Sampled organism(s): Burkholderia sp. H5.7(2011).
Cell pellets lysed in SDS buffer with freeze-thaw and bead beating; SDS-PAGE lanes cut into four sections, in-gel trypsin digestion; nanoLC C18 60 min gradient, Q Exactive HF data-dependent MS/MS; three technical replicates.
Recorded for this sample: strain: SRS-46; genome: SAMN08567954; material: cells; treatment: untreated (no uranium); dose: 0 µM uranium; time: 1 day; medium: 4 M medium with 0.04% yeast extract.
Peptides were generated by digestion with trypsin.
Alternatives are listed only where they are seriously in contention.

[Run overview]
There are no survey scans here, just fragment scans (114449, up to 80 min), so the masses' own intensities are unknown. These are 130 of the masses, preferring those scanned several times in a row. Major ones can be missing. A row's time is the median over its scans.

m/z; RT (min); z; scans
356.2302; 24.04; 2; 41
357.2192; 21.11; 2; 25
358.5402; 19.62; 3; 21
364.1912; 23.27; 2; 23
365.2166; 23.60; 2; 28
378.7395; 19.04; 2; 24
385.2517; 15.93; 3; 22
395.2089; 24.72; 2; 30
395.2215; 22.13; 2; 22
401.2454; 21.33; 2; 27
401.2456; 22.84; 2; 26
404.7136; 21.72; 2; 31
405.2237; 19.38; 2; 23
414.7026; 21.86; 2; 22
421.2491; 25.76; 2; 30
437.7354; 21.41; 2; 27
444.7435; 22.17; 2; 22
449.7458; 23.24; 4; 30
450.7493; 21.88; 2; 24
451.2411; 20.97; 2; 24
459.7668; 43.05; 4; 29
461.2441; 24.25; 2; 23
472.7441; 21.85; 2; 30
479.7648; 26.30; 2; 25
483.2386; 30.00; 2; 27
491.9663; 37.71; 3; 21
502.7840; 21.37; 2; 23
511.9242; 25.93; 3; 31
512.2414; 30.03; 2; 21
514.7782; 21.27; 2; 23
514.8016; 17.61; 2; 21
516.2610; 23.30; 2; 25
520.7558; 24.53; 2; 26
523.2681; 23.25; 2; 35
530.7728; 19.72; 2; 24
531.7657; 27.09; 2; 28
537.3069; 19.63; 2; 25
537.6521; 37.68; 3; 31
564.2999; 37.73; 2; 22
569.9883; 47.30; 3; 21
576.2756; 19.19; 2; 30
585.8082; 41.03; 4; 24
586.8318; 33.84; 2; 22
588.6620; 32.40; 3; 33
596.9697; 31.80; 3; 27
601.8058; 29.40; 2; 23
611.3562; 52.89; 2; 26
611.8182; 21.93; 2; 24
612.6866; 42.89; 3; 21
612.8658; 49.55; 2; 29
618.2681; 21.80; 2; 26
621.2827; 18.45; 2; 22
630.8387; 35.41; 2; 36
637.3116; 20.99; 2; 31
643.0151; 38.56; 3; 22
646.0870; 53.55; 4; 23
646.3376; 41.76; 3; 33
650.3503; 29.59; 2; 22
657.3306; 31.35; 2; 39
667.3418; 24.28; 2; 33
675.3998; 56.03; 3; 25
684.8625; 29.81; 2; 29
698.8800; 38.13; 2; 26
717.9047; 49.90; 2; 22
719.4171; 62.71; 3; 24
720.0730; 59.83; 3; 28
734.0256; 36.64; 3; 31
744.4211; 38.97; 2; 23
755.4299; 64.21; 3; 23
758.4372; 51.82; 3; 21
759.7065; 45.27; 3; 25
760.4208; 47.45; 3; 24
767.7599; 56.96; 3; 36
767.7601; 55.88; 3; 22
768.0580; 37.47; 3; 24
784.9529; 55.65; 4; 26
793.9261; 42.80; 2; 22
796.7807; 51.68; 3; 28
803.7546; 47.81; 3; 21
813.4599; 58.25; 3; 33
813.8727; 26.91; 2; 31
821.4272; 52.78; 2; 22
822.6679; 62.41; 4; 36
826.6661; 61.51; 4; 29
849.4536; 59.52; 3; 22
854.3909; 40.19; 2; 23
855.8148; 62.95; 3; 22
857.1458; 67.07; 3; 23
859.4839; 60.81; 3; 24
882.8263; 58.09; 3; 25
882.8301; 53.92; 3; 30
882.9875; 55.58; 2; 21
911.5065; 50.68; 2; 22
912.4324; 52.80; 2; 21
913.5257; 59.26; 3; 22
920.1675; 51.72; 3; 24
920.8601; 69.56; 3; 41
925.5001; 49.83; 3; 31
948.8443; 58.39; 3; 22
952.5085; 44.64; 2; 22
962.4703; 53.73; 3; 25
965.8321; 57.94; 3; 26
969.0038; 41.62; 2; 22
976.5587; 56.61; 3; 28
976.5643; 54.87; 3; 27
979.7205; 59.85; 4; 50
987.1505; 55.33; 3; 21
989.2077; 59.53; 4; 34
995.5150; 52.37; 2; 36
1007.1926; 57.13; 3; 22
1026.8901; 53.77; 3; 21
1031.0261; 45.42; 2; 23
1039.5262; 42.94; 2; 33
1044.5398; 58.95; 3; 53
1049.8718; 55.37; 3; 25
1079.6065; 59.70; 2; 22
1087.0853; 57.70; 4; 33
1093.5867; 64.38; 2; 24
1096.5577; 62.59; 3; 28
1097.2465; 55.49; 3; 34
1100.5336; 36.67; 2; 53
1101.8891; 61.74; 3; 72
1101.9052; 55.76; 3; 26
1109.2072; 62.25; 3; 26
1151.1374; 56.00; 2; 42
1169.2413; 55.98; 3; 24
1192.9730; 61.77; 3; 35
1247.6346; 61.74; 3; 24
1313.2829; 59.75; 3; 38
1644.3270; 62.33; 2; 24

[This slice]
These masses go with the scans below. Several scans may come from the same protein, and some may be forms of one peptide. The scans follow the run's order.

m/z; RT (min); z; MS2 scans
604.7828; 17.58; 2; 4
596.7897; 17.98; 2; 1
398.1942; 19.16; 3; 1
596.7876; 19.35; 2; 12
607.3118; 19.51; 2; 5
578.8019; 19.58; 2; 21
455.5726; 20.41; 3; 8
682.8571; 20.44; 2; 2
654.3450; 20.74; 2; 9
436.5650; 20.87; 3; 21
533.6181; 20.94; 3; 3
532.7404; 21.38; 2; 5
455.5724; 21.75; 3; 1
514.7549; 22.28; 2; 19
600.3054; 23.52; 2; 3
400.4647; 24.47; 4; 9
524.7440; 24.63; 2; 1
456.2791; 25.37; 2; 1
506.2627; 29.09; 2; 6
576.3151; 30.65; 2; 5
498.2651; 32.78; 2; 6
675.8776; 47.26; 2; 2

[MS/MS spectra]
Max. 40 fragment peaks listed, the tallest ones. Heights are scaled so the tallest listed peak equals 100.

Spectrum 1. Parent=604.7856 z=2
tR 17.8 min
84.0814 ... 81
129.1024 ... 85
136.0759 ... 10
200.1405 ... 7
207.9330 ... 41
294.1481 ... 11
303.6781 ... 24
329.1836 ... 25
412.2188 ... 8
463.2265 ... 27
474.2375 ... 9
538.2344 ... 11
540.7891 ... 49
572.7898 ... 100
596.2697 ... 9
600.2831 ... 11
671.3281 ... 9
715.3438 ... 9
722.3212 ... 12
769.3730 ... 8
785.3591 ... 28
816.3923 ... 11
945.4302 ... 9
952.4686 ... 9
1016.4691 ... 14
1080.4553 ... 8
ID: KAETGPSPM[Oxidation]M[Oxidation]K
Estimated confidence: confident, 99%
Peak identities: {"imm K-NH3": 84.0814, "y1-H2O": 129.1024, "b2": 200.1405, "y2": 294.1481, "b3": 329.1836, "b4-H2O": 412.2188, "y4-CH4SO": 474.2375, "y4": 538.2344, "precursor-CH4SO(2+)": 572.7898, "precursor-NH3(2+)": 596.2697, "b7": 671.3281, "y7-CH4SO": 715.3438, "y6": 722.3212, "y8-CH4SO": 816.3923, "y9-CH4SO": 945.4302, "y10-CH4SO": 1016.4691, "y10": 1080.4553}

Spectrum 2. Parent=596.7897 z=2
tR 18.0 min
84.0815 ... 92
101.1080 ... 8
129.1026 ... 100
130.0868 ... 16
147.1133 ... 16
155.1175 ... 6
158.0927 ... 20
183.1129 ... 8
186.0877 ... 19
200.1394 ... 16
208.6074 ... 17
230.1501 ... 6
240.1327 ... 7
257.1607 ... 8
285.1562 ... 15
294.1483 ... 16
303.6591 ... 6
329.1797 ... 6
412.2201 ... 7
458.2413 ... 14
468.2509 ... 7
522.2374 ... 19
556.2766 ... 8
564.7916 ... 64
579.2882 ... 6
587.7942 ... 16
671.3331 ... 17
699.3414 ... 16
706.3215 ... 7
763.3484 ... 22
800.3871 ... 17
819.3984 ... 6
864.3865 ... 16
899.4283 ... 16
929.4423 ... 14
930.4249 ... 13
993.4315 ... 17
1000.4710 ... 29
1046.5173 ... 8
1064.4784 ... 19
Against scan 1, the neutral mass is about 15.99 Da lighter. Shared peaks include that scan's b2, b3, b7 and y2. Shifted by that mass: that scan's y4 to 522.2374, y6 to 706.3215, y10 to 1064.4784.
ID: KAETGPSPMM[Oxidation]K
Estimated confidence: confident, 98%
Peak identities: {"imm K-NH3": 84.0815, "a1": 101.1080, "y1-H2O": 129.1026, "y1-NH3": 130.0868, "y1": 147.1133, "b2-NH3": 183.1129, "b2": 200.1394, "y2-CH4SO": 230.1501, "y2": 294.1483, "b3": 329.1797, "b4-H2O": 412.2201, "y4-CH4SO": 458.2413, "y4": 522.2374, "precursor-CH4SO(2+)": 564.7916, "precursor-H2O(2+)": 587.7942, "b7": 671.3331, "y6": 706.3215, "y7": 763.3484, "y8": 864.3865, "b9": 899.4283, "y9-CH4SO": 929.4423, "y9": 993.4315, "y10-CH4SO": 1000.4710, "y10": 1064.4784}

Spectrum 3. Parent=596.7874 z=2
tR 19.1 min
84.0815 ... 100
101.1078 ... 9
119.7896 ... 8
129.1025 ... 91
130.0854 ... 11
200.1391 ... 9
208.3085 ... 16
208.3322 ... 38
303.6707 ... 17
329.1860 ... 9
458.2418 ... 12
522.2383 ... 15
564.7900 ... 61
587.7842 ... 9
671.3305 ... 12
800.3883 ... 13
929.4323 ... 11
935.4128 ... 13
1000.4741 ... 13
ID: KAETGPSPMM[Oxidation]K
Estimated confidence: tentative, 45%
Not ruled out: KAETGPSPM[Oxidation]MK (tentative, 45%)
Localization is not certain.
Peak identities (best match): {"imm K-NH3": 84.0815, "a1": 101.1078, "y1-H2O": 129.1025, "y1-NH3": 130.0854, "b2": 200.1391, "b3": 329.1860, "y4-CH4SO": 458.2418, "y4": 522.2383, "precursor-CH4SO(2+)": 564.7900, "precursor-H2O(2+)": 587.7842, "b7": 671.3305, "y10-CH4SO": 1000.4741}

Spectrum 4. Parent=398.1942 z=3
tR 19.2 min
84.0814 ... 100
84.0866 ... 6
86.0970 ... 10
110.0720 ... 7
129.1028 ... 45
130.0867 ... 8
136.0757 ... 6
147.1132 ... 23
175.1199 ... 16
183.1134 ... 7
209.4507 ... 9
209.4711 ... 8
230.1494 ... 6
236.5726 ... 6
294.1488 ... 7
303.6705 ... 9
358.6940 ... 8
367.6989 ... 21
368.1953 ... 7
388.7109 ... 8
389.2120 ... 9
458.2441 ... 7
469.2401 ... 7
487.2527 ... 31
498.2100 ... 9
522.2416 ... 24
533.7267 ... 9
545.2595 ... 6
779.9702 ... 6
The same neutral mass as scan 2, at another charge. Shared peaks include that scan's y1, y2 and y4.
ID: KAETGPSPMM[Oxidation]K
Estimated confidence: leaning, 75%
Not ruled out: KAETGPSPM[Oxidation]MK (doubtful, 15%)
Localization is not certain.
Peak identities (best match): {"imm K-NH3": 84.0814, "y1-H2O": 129.1028, "y1-NH3": 130.0867, "y1": 147.1132, "b2-NH3": 183.1134, "y2-CH4SO": 230.1494, "y2": 294.1488, "y4-CH4SO": 458.2441, "b5-H2O": 469.2401, "b5": 487.2527, "y4": 522.2416}

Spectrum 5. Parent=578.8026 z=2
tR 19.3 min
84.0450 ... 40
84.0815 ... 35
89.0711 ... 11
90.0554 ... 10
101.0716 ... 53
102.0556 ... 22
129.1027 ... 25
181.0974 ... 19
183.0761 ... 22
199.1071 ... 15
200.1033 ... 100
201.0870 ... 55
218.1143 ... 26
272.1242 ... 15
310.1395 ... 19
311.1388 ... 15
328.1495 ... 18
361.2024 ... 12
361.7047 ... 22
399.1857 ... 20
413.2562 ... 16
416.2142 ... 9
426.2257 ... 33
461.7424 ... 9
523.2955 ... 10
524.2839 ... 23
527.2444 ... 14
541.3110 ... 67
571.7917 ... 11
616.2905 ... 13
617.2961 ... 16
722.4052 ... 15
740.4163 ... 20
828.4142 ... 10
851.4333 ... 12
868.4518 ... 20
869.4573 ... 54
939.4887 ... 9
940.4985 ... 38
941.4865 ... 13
ID: KAAAAQPTEAQA
Estimated confidence: fairly confident, 90%
Peak identities: {"imm E-H2O": 84.0450, "imm K-NH3": 84.0815, "y1": 90.0554, "imm Q": 101.0716, "imm E": 102.0556, "y2-H2O": 200.1033, "y2-NH3": 201.0870, "y2": 218.1143, "y3-NH3": 272.1242, "int PTE-H2O": 310.1395, "int PTE": 328.1495, "b8-H2O(2+)": 361.2024, "int PTEA": 399.1857, "b5": 413.2562, "b10-NH3(2+)": 461.7424, "b6-H2O": 523.2955, "b6-NH3": 524.2839, "int PTEAQ": 527.2444, "b6": 541.3110, "y6": 616.2905, "b9-NH3": 851.4333, "b9": 868.4518, "b10": 939.4887}

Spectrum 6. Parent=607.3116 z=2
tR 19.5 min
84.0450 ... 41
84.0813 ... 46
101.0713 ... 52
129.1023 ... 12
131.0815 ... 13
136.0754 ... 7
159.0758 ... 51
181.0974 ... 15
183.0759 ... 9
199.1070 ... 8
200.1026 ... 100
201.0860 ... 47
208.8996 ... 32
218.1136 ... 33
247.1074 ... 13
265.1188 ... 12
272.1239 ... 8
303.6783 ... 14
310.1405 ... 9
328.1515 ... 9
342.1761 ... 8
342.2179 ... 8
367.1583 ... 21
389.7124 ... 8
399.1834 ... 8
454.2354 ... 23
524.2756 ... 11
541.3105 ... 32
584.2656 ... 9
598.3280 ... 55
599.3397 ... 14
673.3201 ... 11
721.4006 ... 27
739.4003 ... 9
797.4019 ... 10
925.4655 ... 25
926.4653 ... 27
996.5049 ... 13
ID: KAAAAQPTE[Carbamidomethyl]AQA
Estimated confidence: tentative, 40%
Peak identities: {"imm Q-NH3": 84.0450, "imm K-NH3": 84.0813, "imm Q": 101.0713, "y2-H2O": 200.1026, "y2-NH3": 201.0860, "y2": 218.1136, "y3-NH3": 272.1239, "int AAAQ": 342.1761, "b4": 342.2179, "b9-H2O(2+)": 454.2354, "b6-NH3": 524.2756, "b6": 541.3105, "int PTE[Carbamidomethyl]AQ": 584.2656, "y6": 673.3201, "b8-H2O": 721.4006, "b8": 739.4003, "b9": 925.4655, "b9 iso1": 926.4653, "b10": 996.5049}

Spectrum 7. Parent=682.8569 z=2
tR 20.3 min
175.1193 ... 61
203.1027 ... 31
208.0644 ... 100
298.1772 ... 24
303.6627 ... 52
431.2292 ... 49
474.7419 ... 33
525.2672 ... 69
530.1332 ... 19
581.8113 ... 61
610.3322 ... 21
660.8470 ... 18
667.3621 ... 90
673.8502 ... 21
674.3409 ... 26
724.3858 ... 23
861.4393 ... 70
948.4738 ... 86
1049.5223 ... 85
ID: TTITSH[Carbamidomethyl]GGQIHR
Estimated confidence: tentative, 40%
Not ruled out: TTITSHGGQIH[Carbamidomethyl]R (doubtful, 35%)
Localization is not certain.
Peak identities (best match): {"y1": 175.1193, "b2": 203.1027, "b3-H2O": 298.1772, "y7(2+)": 431.2292, "y8(2+)": 474.7419, "y9(2+)": 525.2672, "y10(2+)": 581.8113, "y5": 610.3322, "y6": 667.3621, "precursor-H2O(2+)": 673.8502, "precursor-NH3(2+)": 674.3409, "y7": 861.4393, "y8": 948.4738, "y9": 1049.5223}

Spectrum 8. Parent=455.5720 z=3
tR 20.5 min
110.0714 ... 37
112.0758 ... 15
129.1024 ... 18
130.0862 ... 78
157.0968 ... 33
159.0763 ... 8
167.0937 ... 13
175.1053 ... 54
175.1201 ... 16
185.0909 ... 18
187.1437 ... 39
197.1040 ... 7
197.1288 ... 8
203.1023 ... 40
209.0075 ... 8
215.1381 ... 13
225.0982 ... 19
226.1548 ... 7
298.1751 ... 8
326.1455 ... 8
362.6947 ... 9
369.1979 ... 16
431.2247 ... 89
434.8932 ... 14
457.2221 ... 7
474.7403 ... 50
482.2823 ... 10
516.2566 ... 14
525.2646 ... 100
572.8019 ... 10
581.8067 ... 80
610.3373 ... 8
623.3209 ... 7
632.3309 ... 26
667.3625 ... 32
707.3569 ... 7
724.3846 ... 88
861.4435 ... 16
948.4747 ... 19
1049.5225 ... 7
ID: TTITSHGGQIH[Carbamidomethyl]R
Estimated confidence: fairly confident, 90%
Peak identities: {"imm H": 110.0714, "a2": 175.1053, "y1": 175.1201, "b2-H2O": 185.0909, "int TI-CO": 187.1437, "int SH-CO": 197.1040, "int TI-H2O": 197.1288, "b2": 203.1023, "int TI": 215.1381, "int SH": 225.0982, "b3-H2O": 298.1751, "int TSH": 326.1455, "y6(2+)": 362.6947, "y2": 369.1979, "y7(2+)": 431.2247, "y8(2+)": 474.7403, "y3": 482.2823, "y9-H2O(2+)": 516.2566, "y9(2+)": 525.2646, "y10-H2O(2+)": 572.8019, "y10(2+)": 581.8067, "y4": 610.3373, "y11(2+)": 632.3309, "y5": 667.3625, "y6-NH3": 707.3569, "y6": 724.3846, "y7": 861.4435, "y8": 948.4747, "y9": 1049.5225}

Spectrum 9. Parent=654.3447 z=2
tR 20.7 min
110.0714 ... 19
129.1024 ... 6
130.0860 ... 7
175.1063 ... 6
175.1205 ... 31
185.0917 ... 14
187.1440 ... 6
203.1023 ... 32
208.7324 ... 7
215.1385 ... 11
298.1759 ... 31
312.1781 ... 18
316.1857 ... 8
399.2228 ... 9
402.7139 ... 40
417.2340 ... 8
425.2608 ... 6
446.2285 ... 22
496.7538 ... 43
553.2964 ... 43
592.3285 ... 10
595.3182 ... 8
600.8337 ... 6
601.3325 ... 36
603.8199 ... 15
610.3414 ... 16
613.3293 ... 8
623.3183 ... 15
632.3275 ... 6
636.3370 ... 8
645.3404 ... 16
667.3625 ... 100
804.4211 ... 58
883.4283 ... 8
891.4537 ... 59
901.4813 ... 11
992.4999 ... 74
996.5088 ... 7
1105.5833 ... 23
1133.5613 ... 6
Relative to scan 8, this peptide measures about 57.02 Da lighter. The peaks in common include scan 8's b2 and y1. Moved by the same mass: that scan's y2 to 312.1781, y3 to 425.2608, y5 to 610.3414, y6 to 667.3625, y7 to 804.4211.
ID: TTITSHGGQIHR
Estimated confidence: confident, 99%
Peak identities: {"imm H": 110.0714, "a2": 175.1063, "y1": 175.1205, "b2-H2O": 185.0917, "int TI-CO": 187.1440, "b2": 203.1023, "int TI": 215.1385, "b3-H2O": 298.1759, "y2": 312.1781, "b3": 316.1857, "b4-H2O": 399.2228, "y7(2+)": 402.7139, "b4": 417.2340, "y3": 425.2608, "y8(2+)": 446.2285, "y9(2+)": 496.7538, "y10(2+)": 553.2964, "y11(2+)": 603.8199, "y5": 610.3414, "b6-H2O": 623.3183, "precursor-H2O(2+)": 645.3404, "y6": 667.3625, "y7": 804.4211, "b9": 883.4283, "y8": 891.4537, "y9": 992.4999, "b10": 996.5088, "y10": 1105.5833, "b11": 1133.5613}

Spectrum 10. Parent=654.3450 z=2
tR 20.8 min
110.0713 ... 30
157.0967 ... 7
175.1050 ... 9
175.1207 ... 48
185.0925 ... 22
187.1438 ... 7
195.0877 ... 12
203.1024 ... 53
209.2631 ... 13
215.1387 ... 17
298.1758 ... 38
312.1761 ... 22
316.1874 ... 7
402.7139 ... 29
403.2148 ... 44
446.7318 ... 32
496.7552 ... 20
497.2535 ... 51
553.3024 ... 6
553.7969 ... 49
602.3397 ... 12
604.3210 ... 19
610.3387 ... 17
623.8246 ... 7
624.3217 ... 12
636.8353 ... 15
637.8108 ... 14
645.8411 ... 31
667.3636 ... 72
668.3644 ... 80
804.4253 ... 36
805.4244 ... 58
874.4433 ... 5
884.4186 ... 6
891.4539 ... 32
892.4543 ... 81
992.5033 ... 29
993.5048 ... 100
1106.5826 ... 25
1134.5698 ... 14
The same precursor as scan 9 and at about the same time. Recurring here: scan 9's y5, y6, y7, y7(2+), y8, y9, y9(2+) and y10(2+).
ID: TTITSHGGQIHR
Estimated confidence: confident, 99%
Peak identities: {"imm H": 110.0713, "a2": 175.1050, "y1": 175.1207, "b2-H2O": 185.0925, "int TI-CO": 187.1438, "int HG": 195.0877, "b2": 203.1024, "int TI": 215.1387, "b3-H2O": 298.1758, "y2": 312.1761, "b3": 316.1874, "y7(2+)": 402.7139, "y9(2+)": 496.7552, "y10(2+)": 553.3024, "y5": 610.3387, "precursor-NH3(2+)": 645.8411, "y6": 667.3636, "y7": 804.4253, "y8": 891.4539, "y9": 992.5033}

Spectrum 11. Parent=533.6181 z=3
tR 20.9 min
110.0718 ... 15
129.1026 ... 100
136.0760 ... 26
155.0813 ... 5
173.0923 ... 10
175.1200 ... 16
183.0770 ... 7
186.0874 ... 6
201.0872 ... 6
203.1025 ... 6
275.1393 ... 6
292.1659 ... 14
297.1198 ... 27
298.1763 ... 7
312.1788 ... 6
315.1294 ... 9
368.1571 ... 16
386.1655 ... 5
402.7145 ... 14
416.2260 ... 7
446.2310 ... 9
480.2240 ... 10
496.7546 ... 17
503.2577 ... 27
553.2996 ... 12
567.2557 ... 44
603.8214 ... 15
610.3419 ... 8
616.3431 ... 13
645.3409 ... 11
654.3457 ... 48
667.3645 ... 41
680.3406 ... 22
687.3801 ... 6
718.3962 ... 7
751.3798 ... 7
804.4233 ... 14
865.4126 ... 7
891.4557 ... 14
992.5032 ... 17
Compared with scan 10, this peptide measures about 291.16 Da heavier. The peaks in common include that scan's y5, y6, y7, y7(2+), y8, y9, y9(2+) and y10(2+).
ID: YKTTITSHGGQIHR
Estimated confidence: confident, 99%
Peak identities: {"imm H": 110.0718, "imm Y": 136.0760, "y1": 175.1200, "int GQ": 186.0874, "int TT": 203.1025, "b2-NH3": 275.1393, "b2": 292.1659, "y2": 312.1788, "y7(2+)": 402.7145, "y8(2+)": 446.2310, "y9(2+)": 496.7546, "y10(2+)": 553.2996, "y11(2+)": 603.8214, "y5": 610.3419, "y12-H2O(2+)": 645.3409, "y12(2+)": 654.3457, "y6": 667.3645, "y13(2+)": 718.3962, "y7": 804.4233, "y8": 891.4557, "y9": 992.5032}
Looks chimeric with: EANALSGTM[Oxidation]R, charge 2, m/z 533.25; its peaks: b2 201.0872, b3 315.1294, b4 386.1655, y4 480.2240, y5 567.2557, y6 680.3406, y7 751.3798

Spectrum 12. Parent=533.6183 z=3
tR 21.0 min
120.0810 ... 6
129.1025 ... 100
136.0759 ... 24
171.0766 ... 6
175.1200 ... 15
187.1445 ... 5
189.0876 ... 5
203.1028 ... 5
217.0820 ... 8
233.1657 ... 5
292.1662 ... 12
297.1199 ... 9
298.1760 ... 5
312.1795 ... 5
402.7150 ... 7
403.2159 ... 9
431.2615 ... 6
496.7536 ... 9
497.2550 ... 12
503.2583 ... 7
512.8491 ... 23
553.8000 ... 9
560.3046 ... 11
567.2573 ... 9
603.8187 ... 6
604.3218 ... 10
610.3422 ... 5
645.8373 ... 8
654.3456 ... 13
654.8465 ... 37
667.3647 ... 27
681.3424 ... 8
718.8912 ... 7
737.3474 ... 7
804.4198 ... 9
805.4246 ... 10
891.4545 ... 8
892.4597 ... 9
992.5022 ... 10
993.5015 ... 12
Same precursor as scan 11 and at about the same time. The peaks in common include that scan's y6, y7, y7(2+), y8, y9, y9(2+), y11(2+) and y12(2+).
ID: YKTTITSHGGQIHR
Estimated confidence: confident, 99%
Peak identities: {"imm Y": 136.0759, "y1": 175.1200, "b2": 292.1662, "y2": 312.1795, "y7(2+)": 402.7150, "int TITS": 403.2159, "y9(2+)": 496.7536, "y11(2+)": 603.8187, "y5": 610.3422, "y12-NH3(2+)": 645.8373, "y12(2+)": 654.3456, "y6": 667.3647, "y7": 804.4198, "y7 iso1": 805.4246, "y8": 891.4545, "y8 iso1": 892.4597, "y9": 992.5022, "y9 iso1": 993.5015}

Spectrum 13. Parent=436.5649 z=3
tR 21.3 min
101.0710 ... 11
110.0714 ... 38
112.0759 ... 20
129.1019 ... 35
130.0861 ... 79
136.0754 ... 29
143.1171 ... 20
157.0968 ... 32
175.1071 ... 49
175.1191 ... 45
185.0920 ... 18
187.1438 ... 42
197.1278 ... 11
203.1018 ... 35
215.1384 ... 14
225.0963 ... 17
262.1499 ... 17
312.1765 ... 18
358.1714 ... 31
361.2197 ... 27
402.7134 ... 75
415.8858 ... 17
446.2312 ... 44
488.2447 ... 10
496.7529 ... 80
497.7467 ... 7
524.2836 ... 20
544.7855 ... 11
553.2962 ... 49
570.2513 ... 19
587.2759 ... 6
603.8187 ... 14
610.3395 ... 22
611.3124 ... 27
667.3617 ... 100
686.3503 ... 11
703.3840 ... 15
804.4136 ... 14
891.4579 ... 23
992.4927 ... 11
The same neutral mass as scan 9, in a different charge state. Recurring here: scan 9's y7, y7(2+), y8, y8(2+), y9, y9(2+), y10(2+) and y11(2+).
ID: TTITSHGGQIHR
Estimated confidence: confident, 99%
Peak identities: {"imm Q": 101.0710, "imm H": 110.0714, "a2": 175.1071, "y1": 175.1191, "b2-H2O": 185.0920, "int TI-CO": 187.1438, "int TI-H2O": 197.1278, "b2": 203.1018, "int TI": 215.1384, "int SH": 225.0963, "y2": 312.1765, "y7(2+)": 402.7134, "y8(2+)": 446.2312, "y9-NH3(2+)": 488.2447, "y9(2+)": 496.7529, "y10-NH3(2+)": 544.7855, "y10(2+)": 553.2962, "y11(2+)": 603.8187, "y5": 610.3395, "y6": 667.3617, "y7": 804.4136, "y8": 891.4579, "y9": 992.4927}

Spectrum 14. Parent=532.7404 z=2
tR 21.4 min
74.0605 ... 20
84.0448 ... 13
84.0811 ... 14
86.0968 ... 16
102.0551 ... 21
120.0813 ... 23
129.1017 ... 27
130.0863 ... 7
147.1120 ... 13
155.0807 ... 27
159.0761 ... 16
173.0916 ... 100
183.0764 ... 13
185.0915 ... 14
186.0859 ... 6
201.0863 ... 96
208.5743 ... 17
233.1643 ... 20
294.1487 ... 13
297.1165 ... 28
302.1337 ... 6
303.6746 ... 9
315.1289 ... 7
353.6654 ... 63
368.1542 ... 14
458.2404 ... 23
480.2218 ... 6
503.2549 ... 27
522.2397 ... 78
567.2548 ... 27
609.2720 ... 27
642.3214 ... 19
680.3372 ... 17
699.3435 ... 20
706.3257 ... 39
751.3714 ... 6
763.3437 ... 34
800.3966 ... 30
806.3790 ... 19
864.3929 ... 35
Relative to scan 2, this peptide measures about 128.10 Da lighter. The peaks in common include that scan's y1, y2, y4, y6, y7 and y8. Shifted by that mass: scan 2's b3 to 201.0863 (b2 here).
ID: AETGPSPMM[Oxidation]K
Estimated confidence: fairly confident, 85%
Not ruled out: AETGPSPM[Oxidation]MK (doubtful, 10%)
Localization is not certain.
Peak identities (best match): {"imm T": 74.0605, "imm E-H2O": 84.0448, "imm K-NH3": 84.0811, "imm E": 102.0551, "y1-H2O": 129.1017, "y1-NH3": 130.0863, "y1": 147.1120, "int GP": 155.0807, "int TG": 159.0761, "a2": 173.0916, "b2-H2O": 183.0764, "int PS": 185.0915, "b2": 201.0863, "y2": 294.1487, "b3": 302.1337, "y6(2+)": 353.6654, "y4-CH4SO": 458.2404, "y4": 522.2397, "y5": 609.2720, "y6-CH4SO": 642.3214, "y7-CH4SO": 699.3435, "y6": 706.3257, "y7": 763.3437, "y8-CH4SO": 800.3966, "y8": 864.3929}

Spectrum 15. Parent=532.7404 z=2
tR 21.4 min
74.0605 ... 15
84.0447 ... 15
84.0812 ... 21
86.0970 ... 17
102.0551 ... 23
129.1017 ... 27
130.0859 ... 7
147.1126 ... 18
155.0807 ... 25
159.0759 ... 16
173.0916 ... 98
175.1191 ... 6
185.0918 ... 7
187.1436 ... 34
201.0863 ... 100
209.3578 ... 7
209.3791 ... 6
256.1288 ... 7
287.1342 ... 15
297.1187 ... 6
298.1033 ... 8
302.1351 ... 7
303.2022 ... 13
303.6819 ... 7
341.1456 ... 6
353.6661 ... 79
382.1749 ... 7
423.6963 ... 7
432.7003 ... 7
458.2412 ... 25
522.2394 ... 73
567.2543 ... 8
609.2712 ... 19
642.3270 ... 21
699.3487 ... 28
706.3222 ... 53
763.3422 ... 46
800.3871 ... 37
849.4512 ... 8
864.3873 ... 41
The same precursor as scan 14 and at about the same time. Shared peaks include that scan's b3, y1, y4, y5, y6, y6(2+), y7 and y8.
ID: AETGPSPMM[Oxidation]K
Estimated confidence: tentative, 50%
Not ruled out: AETGPSPM[Oxidation]MK (tentative, 45%)
Localization is not certain.
Peak identities (best match): {"imm T": 74.0605, "imm E-H2O": 84.0447, "imm K-NH3": 84.0812, "imm E": 102.0551, "y1-H2O": 129.1017, "y1-NH3": 130.0859, "y1": 147.1126, "int GP": 155.0807, "int TG": 159.0759, "a2": 173.0916, "int PS": 185.0918, "b2": 201.0863, "int TGP": 256.1288, "b3": 302.1351, "b4-H2O": 341.1456, "y6(2+)": 353.6661, "y7(2+)": 382.1749, "y8-H2O(2+)": 423.6963, "y8(2+)": 432.7003, "y4-CH4SO": 458.2412, "y4": 522.2394, "y5": 609.2712, "y6-CH4SO": 642.3270, "y7-CH4SO": 699.3487, "y6": 706.3222, "y7": 763.3422, "y8": 864.3873}

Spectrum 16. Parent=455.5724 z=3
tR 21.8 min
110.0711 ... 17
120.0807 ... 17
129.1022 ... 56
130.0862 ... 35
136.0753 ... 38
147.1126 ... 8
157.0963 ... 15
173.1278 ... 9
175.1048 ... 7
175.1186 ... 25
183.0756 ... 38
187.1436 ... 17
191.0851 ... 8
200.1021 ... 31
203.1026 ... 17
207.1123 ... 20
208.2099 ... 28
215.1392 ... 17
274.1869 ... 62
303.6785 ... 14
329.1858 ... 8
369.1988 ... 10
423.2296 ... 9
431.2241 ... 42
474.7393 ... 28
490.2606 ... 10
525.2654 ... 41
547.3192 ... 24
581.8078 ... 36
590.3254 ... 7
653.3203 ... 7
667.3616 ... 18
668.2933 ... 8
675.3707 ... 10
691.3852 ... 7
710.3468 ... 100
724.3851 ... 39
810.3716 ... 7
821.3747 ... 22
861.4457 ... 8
Same precursor as scan 8. Recurring here: that scan's y2, y5, y6, y7, y7(2+), y8(2+), y9(2+) and y10(2+).
ID: TTITSHGGQIH[Carbamidomethyl]R
Estimated confidence: fairly confident, 90%
Peak identities: {"imm H": 110.0711, "a2": 175.1048, "y1": 175.1186, "b2": 203.1026, "y2": 369.1988, "y7(2+)": 431.2241, "y8(2+)": 474.7393, "y9(2+)": 525.2654, "y10(2+)": 581.8078, "y5": 667.3616, "y6": 724.3851, "y7": 861.4457}

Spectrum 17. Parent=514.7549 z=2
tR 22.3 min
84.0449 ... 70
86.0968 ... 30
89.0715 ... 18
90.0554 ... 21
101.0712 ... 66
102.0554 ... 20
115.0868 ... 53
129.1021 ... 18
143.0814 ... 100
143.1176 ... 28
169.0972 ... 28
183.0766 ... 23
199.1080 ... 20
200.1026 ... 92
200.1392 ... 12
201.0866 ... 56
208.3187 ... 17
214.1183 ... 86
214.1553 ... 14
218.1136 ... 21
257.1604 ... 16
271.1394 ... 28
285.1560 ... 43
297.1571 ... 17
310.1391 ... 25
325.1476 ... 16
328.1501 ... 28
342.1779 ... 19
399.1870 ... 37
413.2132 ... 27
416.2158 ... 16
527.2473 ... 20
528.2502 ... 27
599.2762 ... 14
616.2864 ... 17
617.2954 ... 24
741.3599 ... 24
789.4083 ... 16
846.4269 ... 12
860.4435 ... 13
Compared with scan 5, this peptide measures about 128.10 Da lighter. Recurring here: scan 5's y1, y2 and y6. Shifted by that mass: that scan's b5 to 285.1560 (b4 here), b6 to 413.2132 (b5 here).
ID: AAAAQPTEAQA
Estimated confidence: confident, 99%
Peak identities: {"imm E-H2O": 84.0449, "y1": 90.0554, "imm Q": 101.0712, "imm E": 102.0554, "a2": 115.0868, "b2": 143.0814, "y2-H2O": 200.1026, "y2-NH3": 201.0866, "b3": 214.1183, "y2": 218.1136, "a4": 257.1604, "y3-H2O": 271.1394, "b4": 285.1560, "int AQP": 297.1571, "int PTE-H2O": 310.1391, "int PTE": 328.1501, "int AAAQ": 342.1779, "int PTEA": 399.1870, "b5": 413.2132, "int PTEAQ": 527.2473, "y6": 616.2864}

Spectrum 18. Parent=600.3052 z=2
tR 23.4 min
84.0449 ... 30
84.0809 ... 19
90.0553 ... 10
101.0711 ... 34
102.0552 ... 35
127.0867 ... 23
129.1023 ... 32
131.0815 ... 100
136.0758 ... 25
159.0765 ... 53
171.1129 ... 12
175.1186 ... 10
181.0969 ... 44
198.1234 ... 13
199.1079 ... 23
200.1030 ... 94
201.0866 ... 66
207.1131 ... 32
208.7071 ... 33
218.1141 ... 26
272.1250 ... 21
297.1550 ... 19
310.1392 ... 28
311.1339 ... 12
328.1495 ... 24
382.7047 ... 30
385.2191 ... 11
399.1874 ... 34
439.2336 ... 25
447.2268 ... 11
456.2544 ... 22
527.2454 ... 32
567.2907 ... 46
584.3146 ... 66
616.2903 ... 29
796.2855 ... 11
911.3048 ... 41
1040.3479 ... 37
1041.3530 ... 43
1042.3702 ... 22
ID: K[Carbamyl]AAAAQPTEAQA
Estimated confidence: doubtful, 30%
Not ruled out: [Carbamyl]-KAAAAQPTEAQA (doubtful, 5%)
Localization is not certain.
Peak identities (best match): {"imm E-H2O": 84.0449, "y1": 90.0553, "imm Q": 101.0711, "imm E": 102.0552, "y2-H2O": 200.1030, "y2-NH3": 201.0866, "y2": 218.1141, "y3-NH3": 272.1250, "b3-NH3": 297.1550, "int PTE-H2O": 310.1392, "int PTE": 328.1495, "b8-H2O(2+)": 382.7047, "b4": 385.2191, "int PTEA": 399.1874, "b5-NH3": 439.2336, "b9-H2O(2+)": 447.2268, "b5": 456.2544, "int PTEAQ": 527.2454, "b6-NH3": 567.2907, "b6": 584.3146, "y6": 616.2903}

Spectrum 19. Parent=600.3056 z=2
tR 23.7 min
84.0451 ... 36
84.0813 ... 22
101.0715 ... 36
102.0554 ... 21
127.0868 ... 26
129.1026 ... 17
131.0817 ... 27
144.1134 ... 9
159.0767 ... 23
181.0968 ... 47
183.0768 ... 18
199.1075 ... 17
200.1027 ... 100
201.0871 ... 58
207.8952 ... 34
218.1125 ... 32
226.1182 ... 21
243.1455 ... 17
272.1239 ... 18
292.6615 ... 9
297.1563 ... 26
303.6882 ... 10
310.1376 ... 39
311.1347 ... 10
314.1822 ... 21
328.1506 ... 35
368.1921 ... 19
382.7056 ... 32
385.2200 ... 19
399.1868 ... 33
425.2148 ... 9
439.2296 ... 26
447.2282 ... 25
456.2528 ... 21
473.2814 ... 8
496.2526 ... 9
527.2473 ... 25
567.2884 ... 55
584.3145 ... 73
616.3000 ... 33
Against scan 5, this peptide measures about 43.01 Da heavier. Recurring here: scan 5's y2 and y6. Shifted by that mass: scan 5's b5 to 456.2528, b6 to 584.3145.
ID: K[Carbamyl]AAAAQPTEAQA
Estimated confidence: leaning, 80%
Not ruled out: [Carbamyl]-KAAAAQPTEAQA (doubtful, 10%)
Localization is not certain.
Peak identities (best match): {"imm E-H2O": 84.0451, "imm Q": 101.0715, "imm E": 102.0554, "a1": 144.1134, "int PT-H2O": 181.0968, "int PT": 199.1075, "y2-H2O": 200.1027, "y2-NH3": 201.0871, "y2": 218.1125, "b2-NH3": 226.1182, "b2": 243.1455, "y3-NH3": 272.1239, "b6(2+)": 292.6615, "b3-NH3": 297.1563, "int PTE-H2O": 310.1376, "b3": 314.1822, "int PTE": 328.1506, "b4-NH3": 368.1921, "b8-H2O(2+)": 382.7056, "b4": 385.2200, "int PTEA": 399.1868, "b5-NH3": 439.2296, "b9-H2O(2+)": 447.2282, "b5": 456.2528, "int PTEAQ": 527.2473, "b6-NH3": 567.2884, "b6": 584.3145, "y6": 616.3000}

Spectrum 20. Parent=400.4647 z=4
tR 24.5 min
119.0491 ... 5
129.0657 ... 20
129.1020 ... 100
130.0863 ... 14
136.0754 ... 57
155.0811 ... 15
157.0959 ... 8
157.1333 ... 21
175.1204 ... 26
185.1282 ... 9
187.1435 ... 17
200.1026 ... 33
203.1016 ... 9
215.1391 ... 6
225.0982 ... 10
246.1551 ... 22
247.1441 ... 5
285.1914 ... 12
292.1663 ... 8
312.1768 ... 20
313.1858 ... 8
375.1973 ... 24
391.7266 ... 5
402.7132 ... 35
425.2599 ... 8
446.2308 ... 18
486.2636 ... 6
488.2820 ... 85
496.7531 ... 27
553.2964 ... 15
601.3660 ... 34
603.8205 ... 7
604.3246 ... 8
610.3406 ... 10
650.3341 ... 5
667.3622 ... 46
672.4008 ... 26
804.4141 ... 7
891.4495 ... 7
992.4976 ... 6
The same neutral mass as scan 11, in a different charge state, but 4 min later. The peaks in common include that scan's y7, y7(2+), y8, y8(2+), y9, y9(2+), y10(2+) and y11(2+).
ID: YKTTITSHGGQIHR
Estimated confidence: confident, 99%
Peak identities: {"imm Y": 136.0754, "y1": 175.1204, "int TI-CO": 187.1435, "int TT": 203.1016, "int TI": 215.1391, "int SH": 225.0982, "b2": 292.1663, "y2": 312.1768, "b3-H2O": 375.1973, "y7(2+)": 402.7132, "y3": 425.2599, "y8(2+)": 446.2308, "y9(2+)": 496.7531, "y10(2+)": 553.2964, "y11(2+)": 603.8205, "y11(2+) iso1": 604.3246, "y5": 610.3406, "y6-NH3": 650.3341, "y6": 667.3622, "y7": 804.4141, "y8": 891.4495, "y9": 992.4976}

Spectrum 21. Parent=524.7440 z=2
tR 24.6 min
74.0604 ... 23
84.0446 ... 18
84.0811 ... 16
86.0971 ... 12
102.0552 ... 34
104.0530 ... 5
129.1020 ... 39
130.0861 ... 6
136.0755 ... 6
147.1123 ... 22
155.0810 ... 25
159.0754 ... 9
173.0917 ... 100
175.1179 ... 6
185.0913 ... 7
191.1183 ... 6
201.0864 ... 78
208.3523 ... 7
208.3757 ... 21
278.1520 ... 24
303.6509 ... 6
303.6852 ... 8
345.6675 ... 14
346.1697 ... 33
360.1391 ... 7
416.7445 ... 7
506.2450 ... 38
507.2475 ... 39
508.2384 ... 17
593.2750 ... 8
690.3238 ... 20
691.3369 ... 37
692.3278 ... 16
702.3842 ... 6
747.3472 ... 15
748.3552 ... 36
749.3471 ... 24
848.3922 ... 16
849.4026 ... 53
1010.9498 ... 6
Compared with scan 14, the neutral mass is about 15.99 Da lighter. The peaks in common include scan 14's b2 and y1. Shifted by that mass, divided by the ion's charge: that scan's y2 to 278.1520, y4 to 506.2450, y5 to 593.2750, y6 to 690.3238, y6(2+) to 345.6675.
ID: AETGPSPMMK
Estimated confidence: confident, 99%
Peak identities: {"imm T": 74.0604, "imm E-H2O": 84.0446, "imm K-NH3": 84.0811, "imm E": 102.0552, "imm M": 104.0530, "y1-H2O": 129.1020, "y1-NH3": 130.0861, "y1": 147.1123, "a2": 173.0917, "b2": 201.0864, "y2": 278.1520, "y6(2+)": 345.6675, "int PMM": 360.1391, "y4": 506.2450, "y5": 593.2750, "y6": 690.3238, "y7": 747.3472, "y8": 848.3922}

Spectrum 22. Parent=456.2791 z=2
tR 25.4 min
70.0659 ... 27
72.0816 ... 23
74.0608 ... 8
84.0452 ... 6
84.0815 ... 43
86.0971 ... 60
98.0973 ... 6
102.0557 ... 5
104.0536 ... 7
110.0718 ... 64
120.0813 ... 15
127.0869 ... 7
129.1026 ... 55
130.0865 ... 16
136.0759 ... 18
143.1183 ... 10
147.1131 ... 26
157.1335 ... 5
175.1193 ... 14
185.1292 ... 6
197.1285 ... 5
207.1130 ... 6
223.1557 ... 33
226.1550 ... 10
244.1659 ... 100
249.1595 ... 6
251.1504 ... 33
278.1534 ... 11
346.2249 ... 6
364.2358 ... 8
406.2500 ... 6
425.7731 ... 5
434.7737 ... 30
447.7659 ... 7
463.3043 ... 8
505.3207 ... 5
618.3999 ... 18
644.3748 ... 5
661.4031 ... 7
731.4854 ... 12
ID: HLIVK[Carbamyl]MK
Estimated confidence: leaning, 70%
Not ruled out: [Carbamyl]-HLIVKMK (doubtful, 15%)
Localization is not certain.
Peak identities (best match): {"imm V": 72.0816, "imm K-NH3": 84.0815, "imm L/I": 86.0971, "imm M": 104.0536, "imm H": 110.0718, "y1-H2O": 129.1026, "y1-NH3": 130.0865, "y1": 147.1131, "a2": 223.1557, "b2": 251.1504, "y2": 278.1534, "b3-H2O": 346.2249, "b3": 364.2358, "precursor-NH3(2+)": 447.7659, "b4": 463.3043, "y5-NH3": 644.3748, "y5": 661.4031}

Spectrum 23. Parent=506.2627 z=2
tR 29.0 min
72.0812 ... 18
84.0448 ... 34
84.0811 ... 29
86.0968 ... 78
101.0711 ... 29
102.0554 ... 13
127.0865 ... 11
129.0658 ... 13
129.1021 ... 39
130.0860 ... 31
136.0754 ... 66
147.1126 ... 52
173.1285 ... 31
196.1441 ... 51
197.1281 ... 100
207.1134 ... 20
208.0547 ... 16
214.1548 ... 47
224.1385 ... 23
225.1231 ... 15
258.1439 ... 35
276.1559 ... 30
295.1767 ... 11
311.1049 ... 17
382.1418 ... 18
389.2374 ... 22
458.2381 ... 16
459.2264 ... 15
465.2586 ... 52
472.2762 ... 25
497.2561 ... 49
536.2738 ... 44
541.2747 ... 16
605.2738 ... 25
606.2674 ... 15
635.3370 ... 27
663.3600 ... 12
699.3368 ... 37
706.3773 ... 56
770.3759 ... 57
ID: QLAYM[Oxidation]IEK
Estimated confidence: confident, 99%
Peak identities: {"imm E-H2O": 84.0448, "imm K-NH3": 84.0811, "imm L/I": 86.0968, "a1": 101.0711, "imm E": 102.0554, "y1-H2O": 129.1021, "y1-NH3": 130.0860, "imm Y": 136.0754, "y1": 147.1126, "a2": 214.1548, "b2-H2O": 224.1385, "b2-NH3": 225.1231, "y2-H2O": 258.1439, "y2": 276.1559, "b3-H2O": 295.1767, "int YM[Oxidation]": 311.1049, "int AYM[Oxidation]": 382.1418, "y3": 389.2374, "b4-H2O": 458.2381, "b4-NH3": 459.2264, "y4-CH4SO": 472.2762, "precursor-H2O(2+)": 497.2561, "y4": 536.2738, "b5-H2O": 605.2738, "y5-CH4SO": 635.3370, "y5": 699.3368, "y6-CH4SO": 706.3773, "y6": 770.3759}

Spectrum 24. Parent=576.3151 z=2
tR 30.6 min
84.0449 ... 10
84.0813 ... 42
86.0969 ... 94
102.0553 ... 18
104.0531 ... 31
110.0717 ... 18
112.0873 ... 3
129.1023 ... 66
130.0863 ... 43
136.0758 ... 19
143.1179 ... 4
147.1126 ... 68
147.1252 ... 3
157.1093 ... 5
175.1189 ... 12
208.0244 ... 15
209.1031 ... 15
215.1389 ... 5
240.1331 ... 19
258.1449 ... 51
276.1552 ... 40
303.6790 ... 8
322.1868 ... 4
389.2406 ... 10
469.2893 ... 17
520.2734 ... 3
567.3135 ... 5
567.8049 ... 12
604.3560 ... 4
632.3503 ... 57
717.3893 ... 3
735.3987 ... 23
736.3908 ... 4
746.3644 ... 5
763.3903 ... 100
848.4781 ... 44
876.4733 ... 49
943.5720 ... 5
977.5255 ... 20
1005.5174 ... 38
Relative to scan 23, the neutral mass is about 140.10 Da heavier. Recurring here: scan 23's y1, y2 and y3.
ID: RQLAYMIEK
Estimated confidence: confident, 99%
Peak identities: {"imm E-H2O": 84.0449, "imm K-NH3": 84.0813, "imm L/I": 86.0969, "imm E": 102.0553, "imm M": 104.0531, "imm R-NH3": 112.0873, "y1-H2O": 129.1023, "y1-NH3": 130.0863, "imm Y": 136.0758, "y1": 147.1126, "y2-H2O": 258.1449, "y2": 276.1552, "y3": 389.2406, "b4": 469.2893, "precursor-H2O(2+)": 567.3135, "precursor-NH3(2+)": 567.8049, "a5": 604.3560, "b5": 632.3503, "a6": 735.3987, "b6-NH3": 746.3644, "b6": 763.3903, "a7": 848.4781, "b7": 876.4733, "a8": 977.5255, "b8": 1005.5174}

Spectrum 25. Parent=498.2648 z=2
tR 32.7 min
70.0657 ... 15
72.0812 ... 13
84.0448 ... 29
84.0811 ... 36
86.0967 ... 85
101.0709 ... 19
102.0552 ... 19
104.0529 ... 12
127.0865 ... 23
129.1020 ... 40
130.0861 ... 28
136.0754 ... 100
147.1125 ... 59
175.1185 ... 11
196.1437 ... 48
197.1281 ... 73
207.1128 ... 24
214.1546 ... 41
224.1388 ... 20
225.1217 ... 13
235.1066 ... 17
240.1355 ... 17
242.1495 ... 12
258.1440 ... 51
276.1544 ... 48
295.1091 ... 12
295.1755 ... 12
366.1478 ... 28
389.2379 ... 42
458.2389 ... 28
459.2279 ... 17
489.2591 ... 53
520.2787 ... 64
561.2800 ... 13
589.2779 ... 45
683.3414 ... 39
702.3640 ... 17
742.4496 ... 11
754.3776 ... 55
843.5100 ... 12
Compared with scan 23, the neutral mass is about 16.00 Da lighter. The peaks in common include scan 23's y1, y2 and y3. Shifted by that mass: that scan's y4 to 520.2787, y5 to 683.3414, y6 to 754.3776.
ID: QLAYMIEK
Estimated confidence: confident, 99%
Peak identities: {"imm E-H2O": 84.0448, "imm K-NH3": 84.0811, "imm L/I": 86.0967, "a1": 101.0709, "imm E": 102.0552, "imm M": 104.0529, "y1-H2O": 129.1020, "y1-NH3": 130.0861, "imm Y": 136.0754, "y1": 147.1125, "int AY-CO": 207.1128, "a2": 214.1546, "b2-H2O": 224.1388, "b2-NH3": 225.1217, "int AY": 235.1066, "b2": 242.1495, "y2-H2O": 258.1440, "y2": 276.1544, "int YM": 295.1091, "b3-H2O": 295.1755, "int AYM": 366.1478, "y3": 389.2379, "b4-H2O": 458.2389, "precursor-H2O(2+)": 489.2591, "y4": 520.2787, "b5-H2O": 589.2779, "y5": 683.3414, "b6-H2O": 702.3640, "y6": 754.3776}

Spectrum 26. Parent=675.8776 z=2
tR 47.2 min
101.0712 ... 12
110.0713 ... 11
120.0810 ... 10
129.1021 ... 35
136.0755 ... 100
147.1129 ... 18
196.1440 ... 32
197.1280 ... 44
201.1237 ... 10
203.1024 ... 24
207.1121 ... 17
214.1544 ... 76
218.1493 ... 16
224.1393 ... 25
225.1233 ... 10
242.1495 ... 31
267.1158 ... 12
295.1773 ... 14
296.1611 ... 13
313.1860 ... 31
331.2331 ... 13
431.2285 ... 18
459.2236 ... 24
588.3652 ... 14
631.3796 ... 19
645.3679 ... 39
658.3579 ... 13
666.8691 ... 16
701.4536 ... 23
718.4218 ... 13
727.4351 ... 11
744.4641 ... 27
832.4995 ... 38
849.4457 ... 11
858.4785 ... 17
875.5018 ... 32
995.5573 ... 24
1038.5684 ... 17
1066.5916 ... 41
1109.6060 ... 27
Against scan 25, this peptide measures about 355.23 Da heavier. Recurring here: scan 25's b2 and y1. Shifted by that mass: that scan's y2 to 631.3796 (y5 here), y3 to 744.4641 (y6 here), y4 to 875.5018 (y7 here), y5 to 1038.5684 (y8 here), y6 to 1109.6060 (y9 here).
ID: QLAYMIEK[Carbamyl]LAK
Estimated confidence: fairly confident, 90%
Peak identities: {"a1": 101.0712, "y1-H2O": 129.1021, "imm Y": 136.0755, "y1": 147.1129, "y2-NH3": 201.1237, "a2": 214.1544, "y2": 218.1493, "b2-H2O": 224.1393, "b2-NH3": 225.1233, "b2": 242.1495, "b3-H2O": 295.1773, "b3-NH3": 296.1611, "b3": 313.1860, "y3": 331.2331, "b4-NH3": 459.2236, "y5": 631.3796, "precursor-H2O(2+)": 666.8691, "y6-NH3": 727.4351, "y6": 744.4641, "y7-NH3": 858.4785, "y7": 875.5018, "y8": 1038.5684, "y9": 1109.6060}

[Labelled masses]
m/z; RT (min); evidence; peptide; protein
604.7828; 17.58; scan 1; KAETGPSPM[Oxidation]M[Oxidation]K; rpsF
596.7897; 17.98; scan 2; KAETGPSPMM[Oxidation]K; rpsF
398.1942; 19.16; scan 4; KAETGPSPMM[Oxidation]K (site uncertain); rpsF
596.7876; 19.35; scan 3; KAETGPSPMM[Oxidation]K (site uncertain); rpsF
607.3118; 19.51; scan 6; KAAAAQPTE[Carbamidomethyl]AQA (only a guess); rpsF, if the peptide is right
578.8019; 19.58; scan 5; KAAAAQPTEAQA; rpsF
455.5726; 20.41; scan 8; TTITSHGGQIH[Carbamidomethyl]R; rpsF
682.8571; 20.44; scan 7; TTITSH[Carbamidomethyl]GGQIHR (only a guess); rpsF, if the peptide is right
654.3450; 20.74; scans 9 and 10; TTITSHGGQIHR; rpsF
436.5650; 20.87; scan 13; TTITSHGGQIHR; rpsF
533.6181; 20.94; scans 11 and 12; YKTTITSHGGQIHR; rpsF
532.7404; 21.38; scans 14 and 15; AETGPSPMM[Oxidation]K (site uncertain); rpsF
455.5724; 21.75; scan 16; TTITSHGGQIH[Carbamidomethyl]R; rpsF
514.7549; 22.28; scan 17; AAAAQPTEAQA; rpsF
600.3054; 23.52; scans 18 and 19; K[Carbamyl]AAAAQPTEAQA (site uncertain); rpsF
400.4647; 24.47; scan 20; YKTTITSHGGQIHR; rpsF
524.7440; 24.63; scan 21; AETGPSPMMK; rpsF
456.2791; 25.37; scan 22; HLIVK[Carbamyl]MK (site uncertain); rpsF
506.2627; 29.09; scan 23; QLAYM[Oxidation]IEK; rpsF
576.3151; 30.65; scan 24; RQLAYMIEK; rpsF
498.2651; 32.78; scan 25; QLAYMIEK; rpsF
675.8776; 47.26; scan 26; QLAYMIEK[Carbamyl]LAK; rpsF

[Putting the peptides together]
- Scans 1, 2, 3, 4, 5, 8, 9, 10, 11, 12, 13, 14, 15, 16, 17, 19, 20, 21, 22, 23, 24, 25 and 26: 10 peptides of Small ribosomal subunit protein bS6 (rpsF, A0A105FX36, Burkholderia ubonensis). These scans cover residues 25-38, 45-56, 87-104 and 113-124 of its 124 residues. Scans 6, 7 and 18 may belong here too.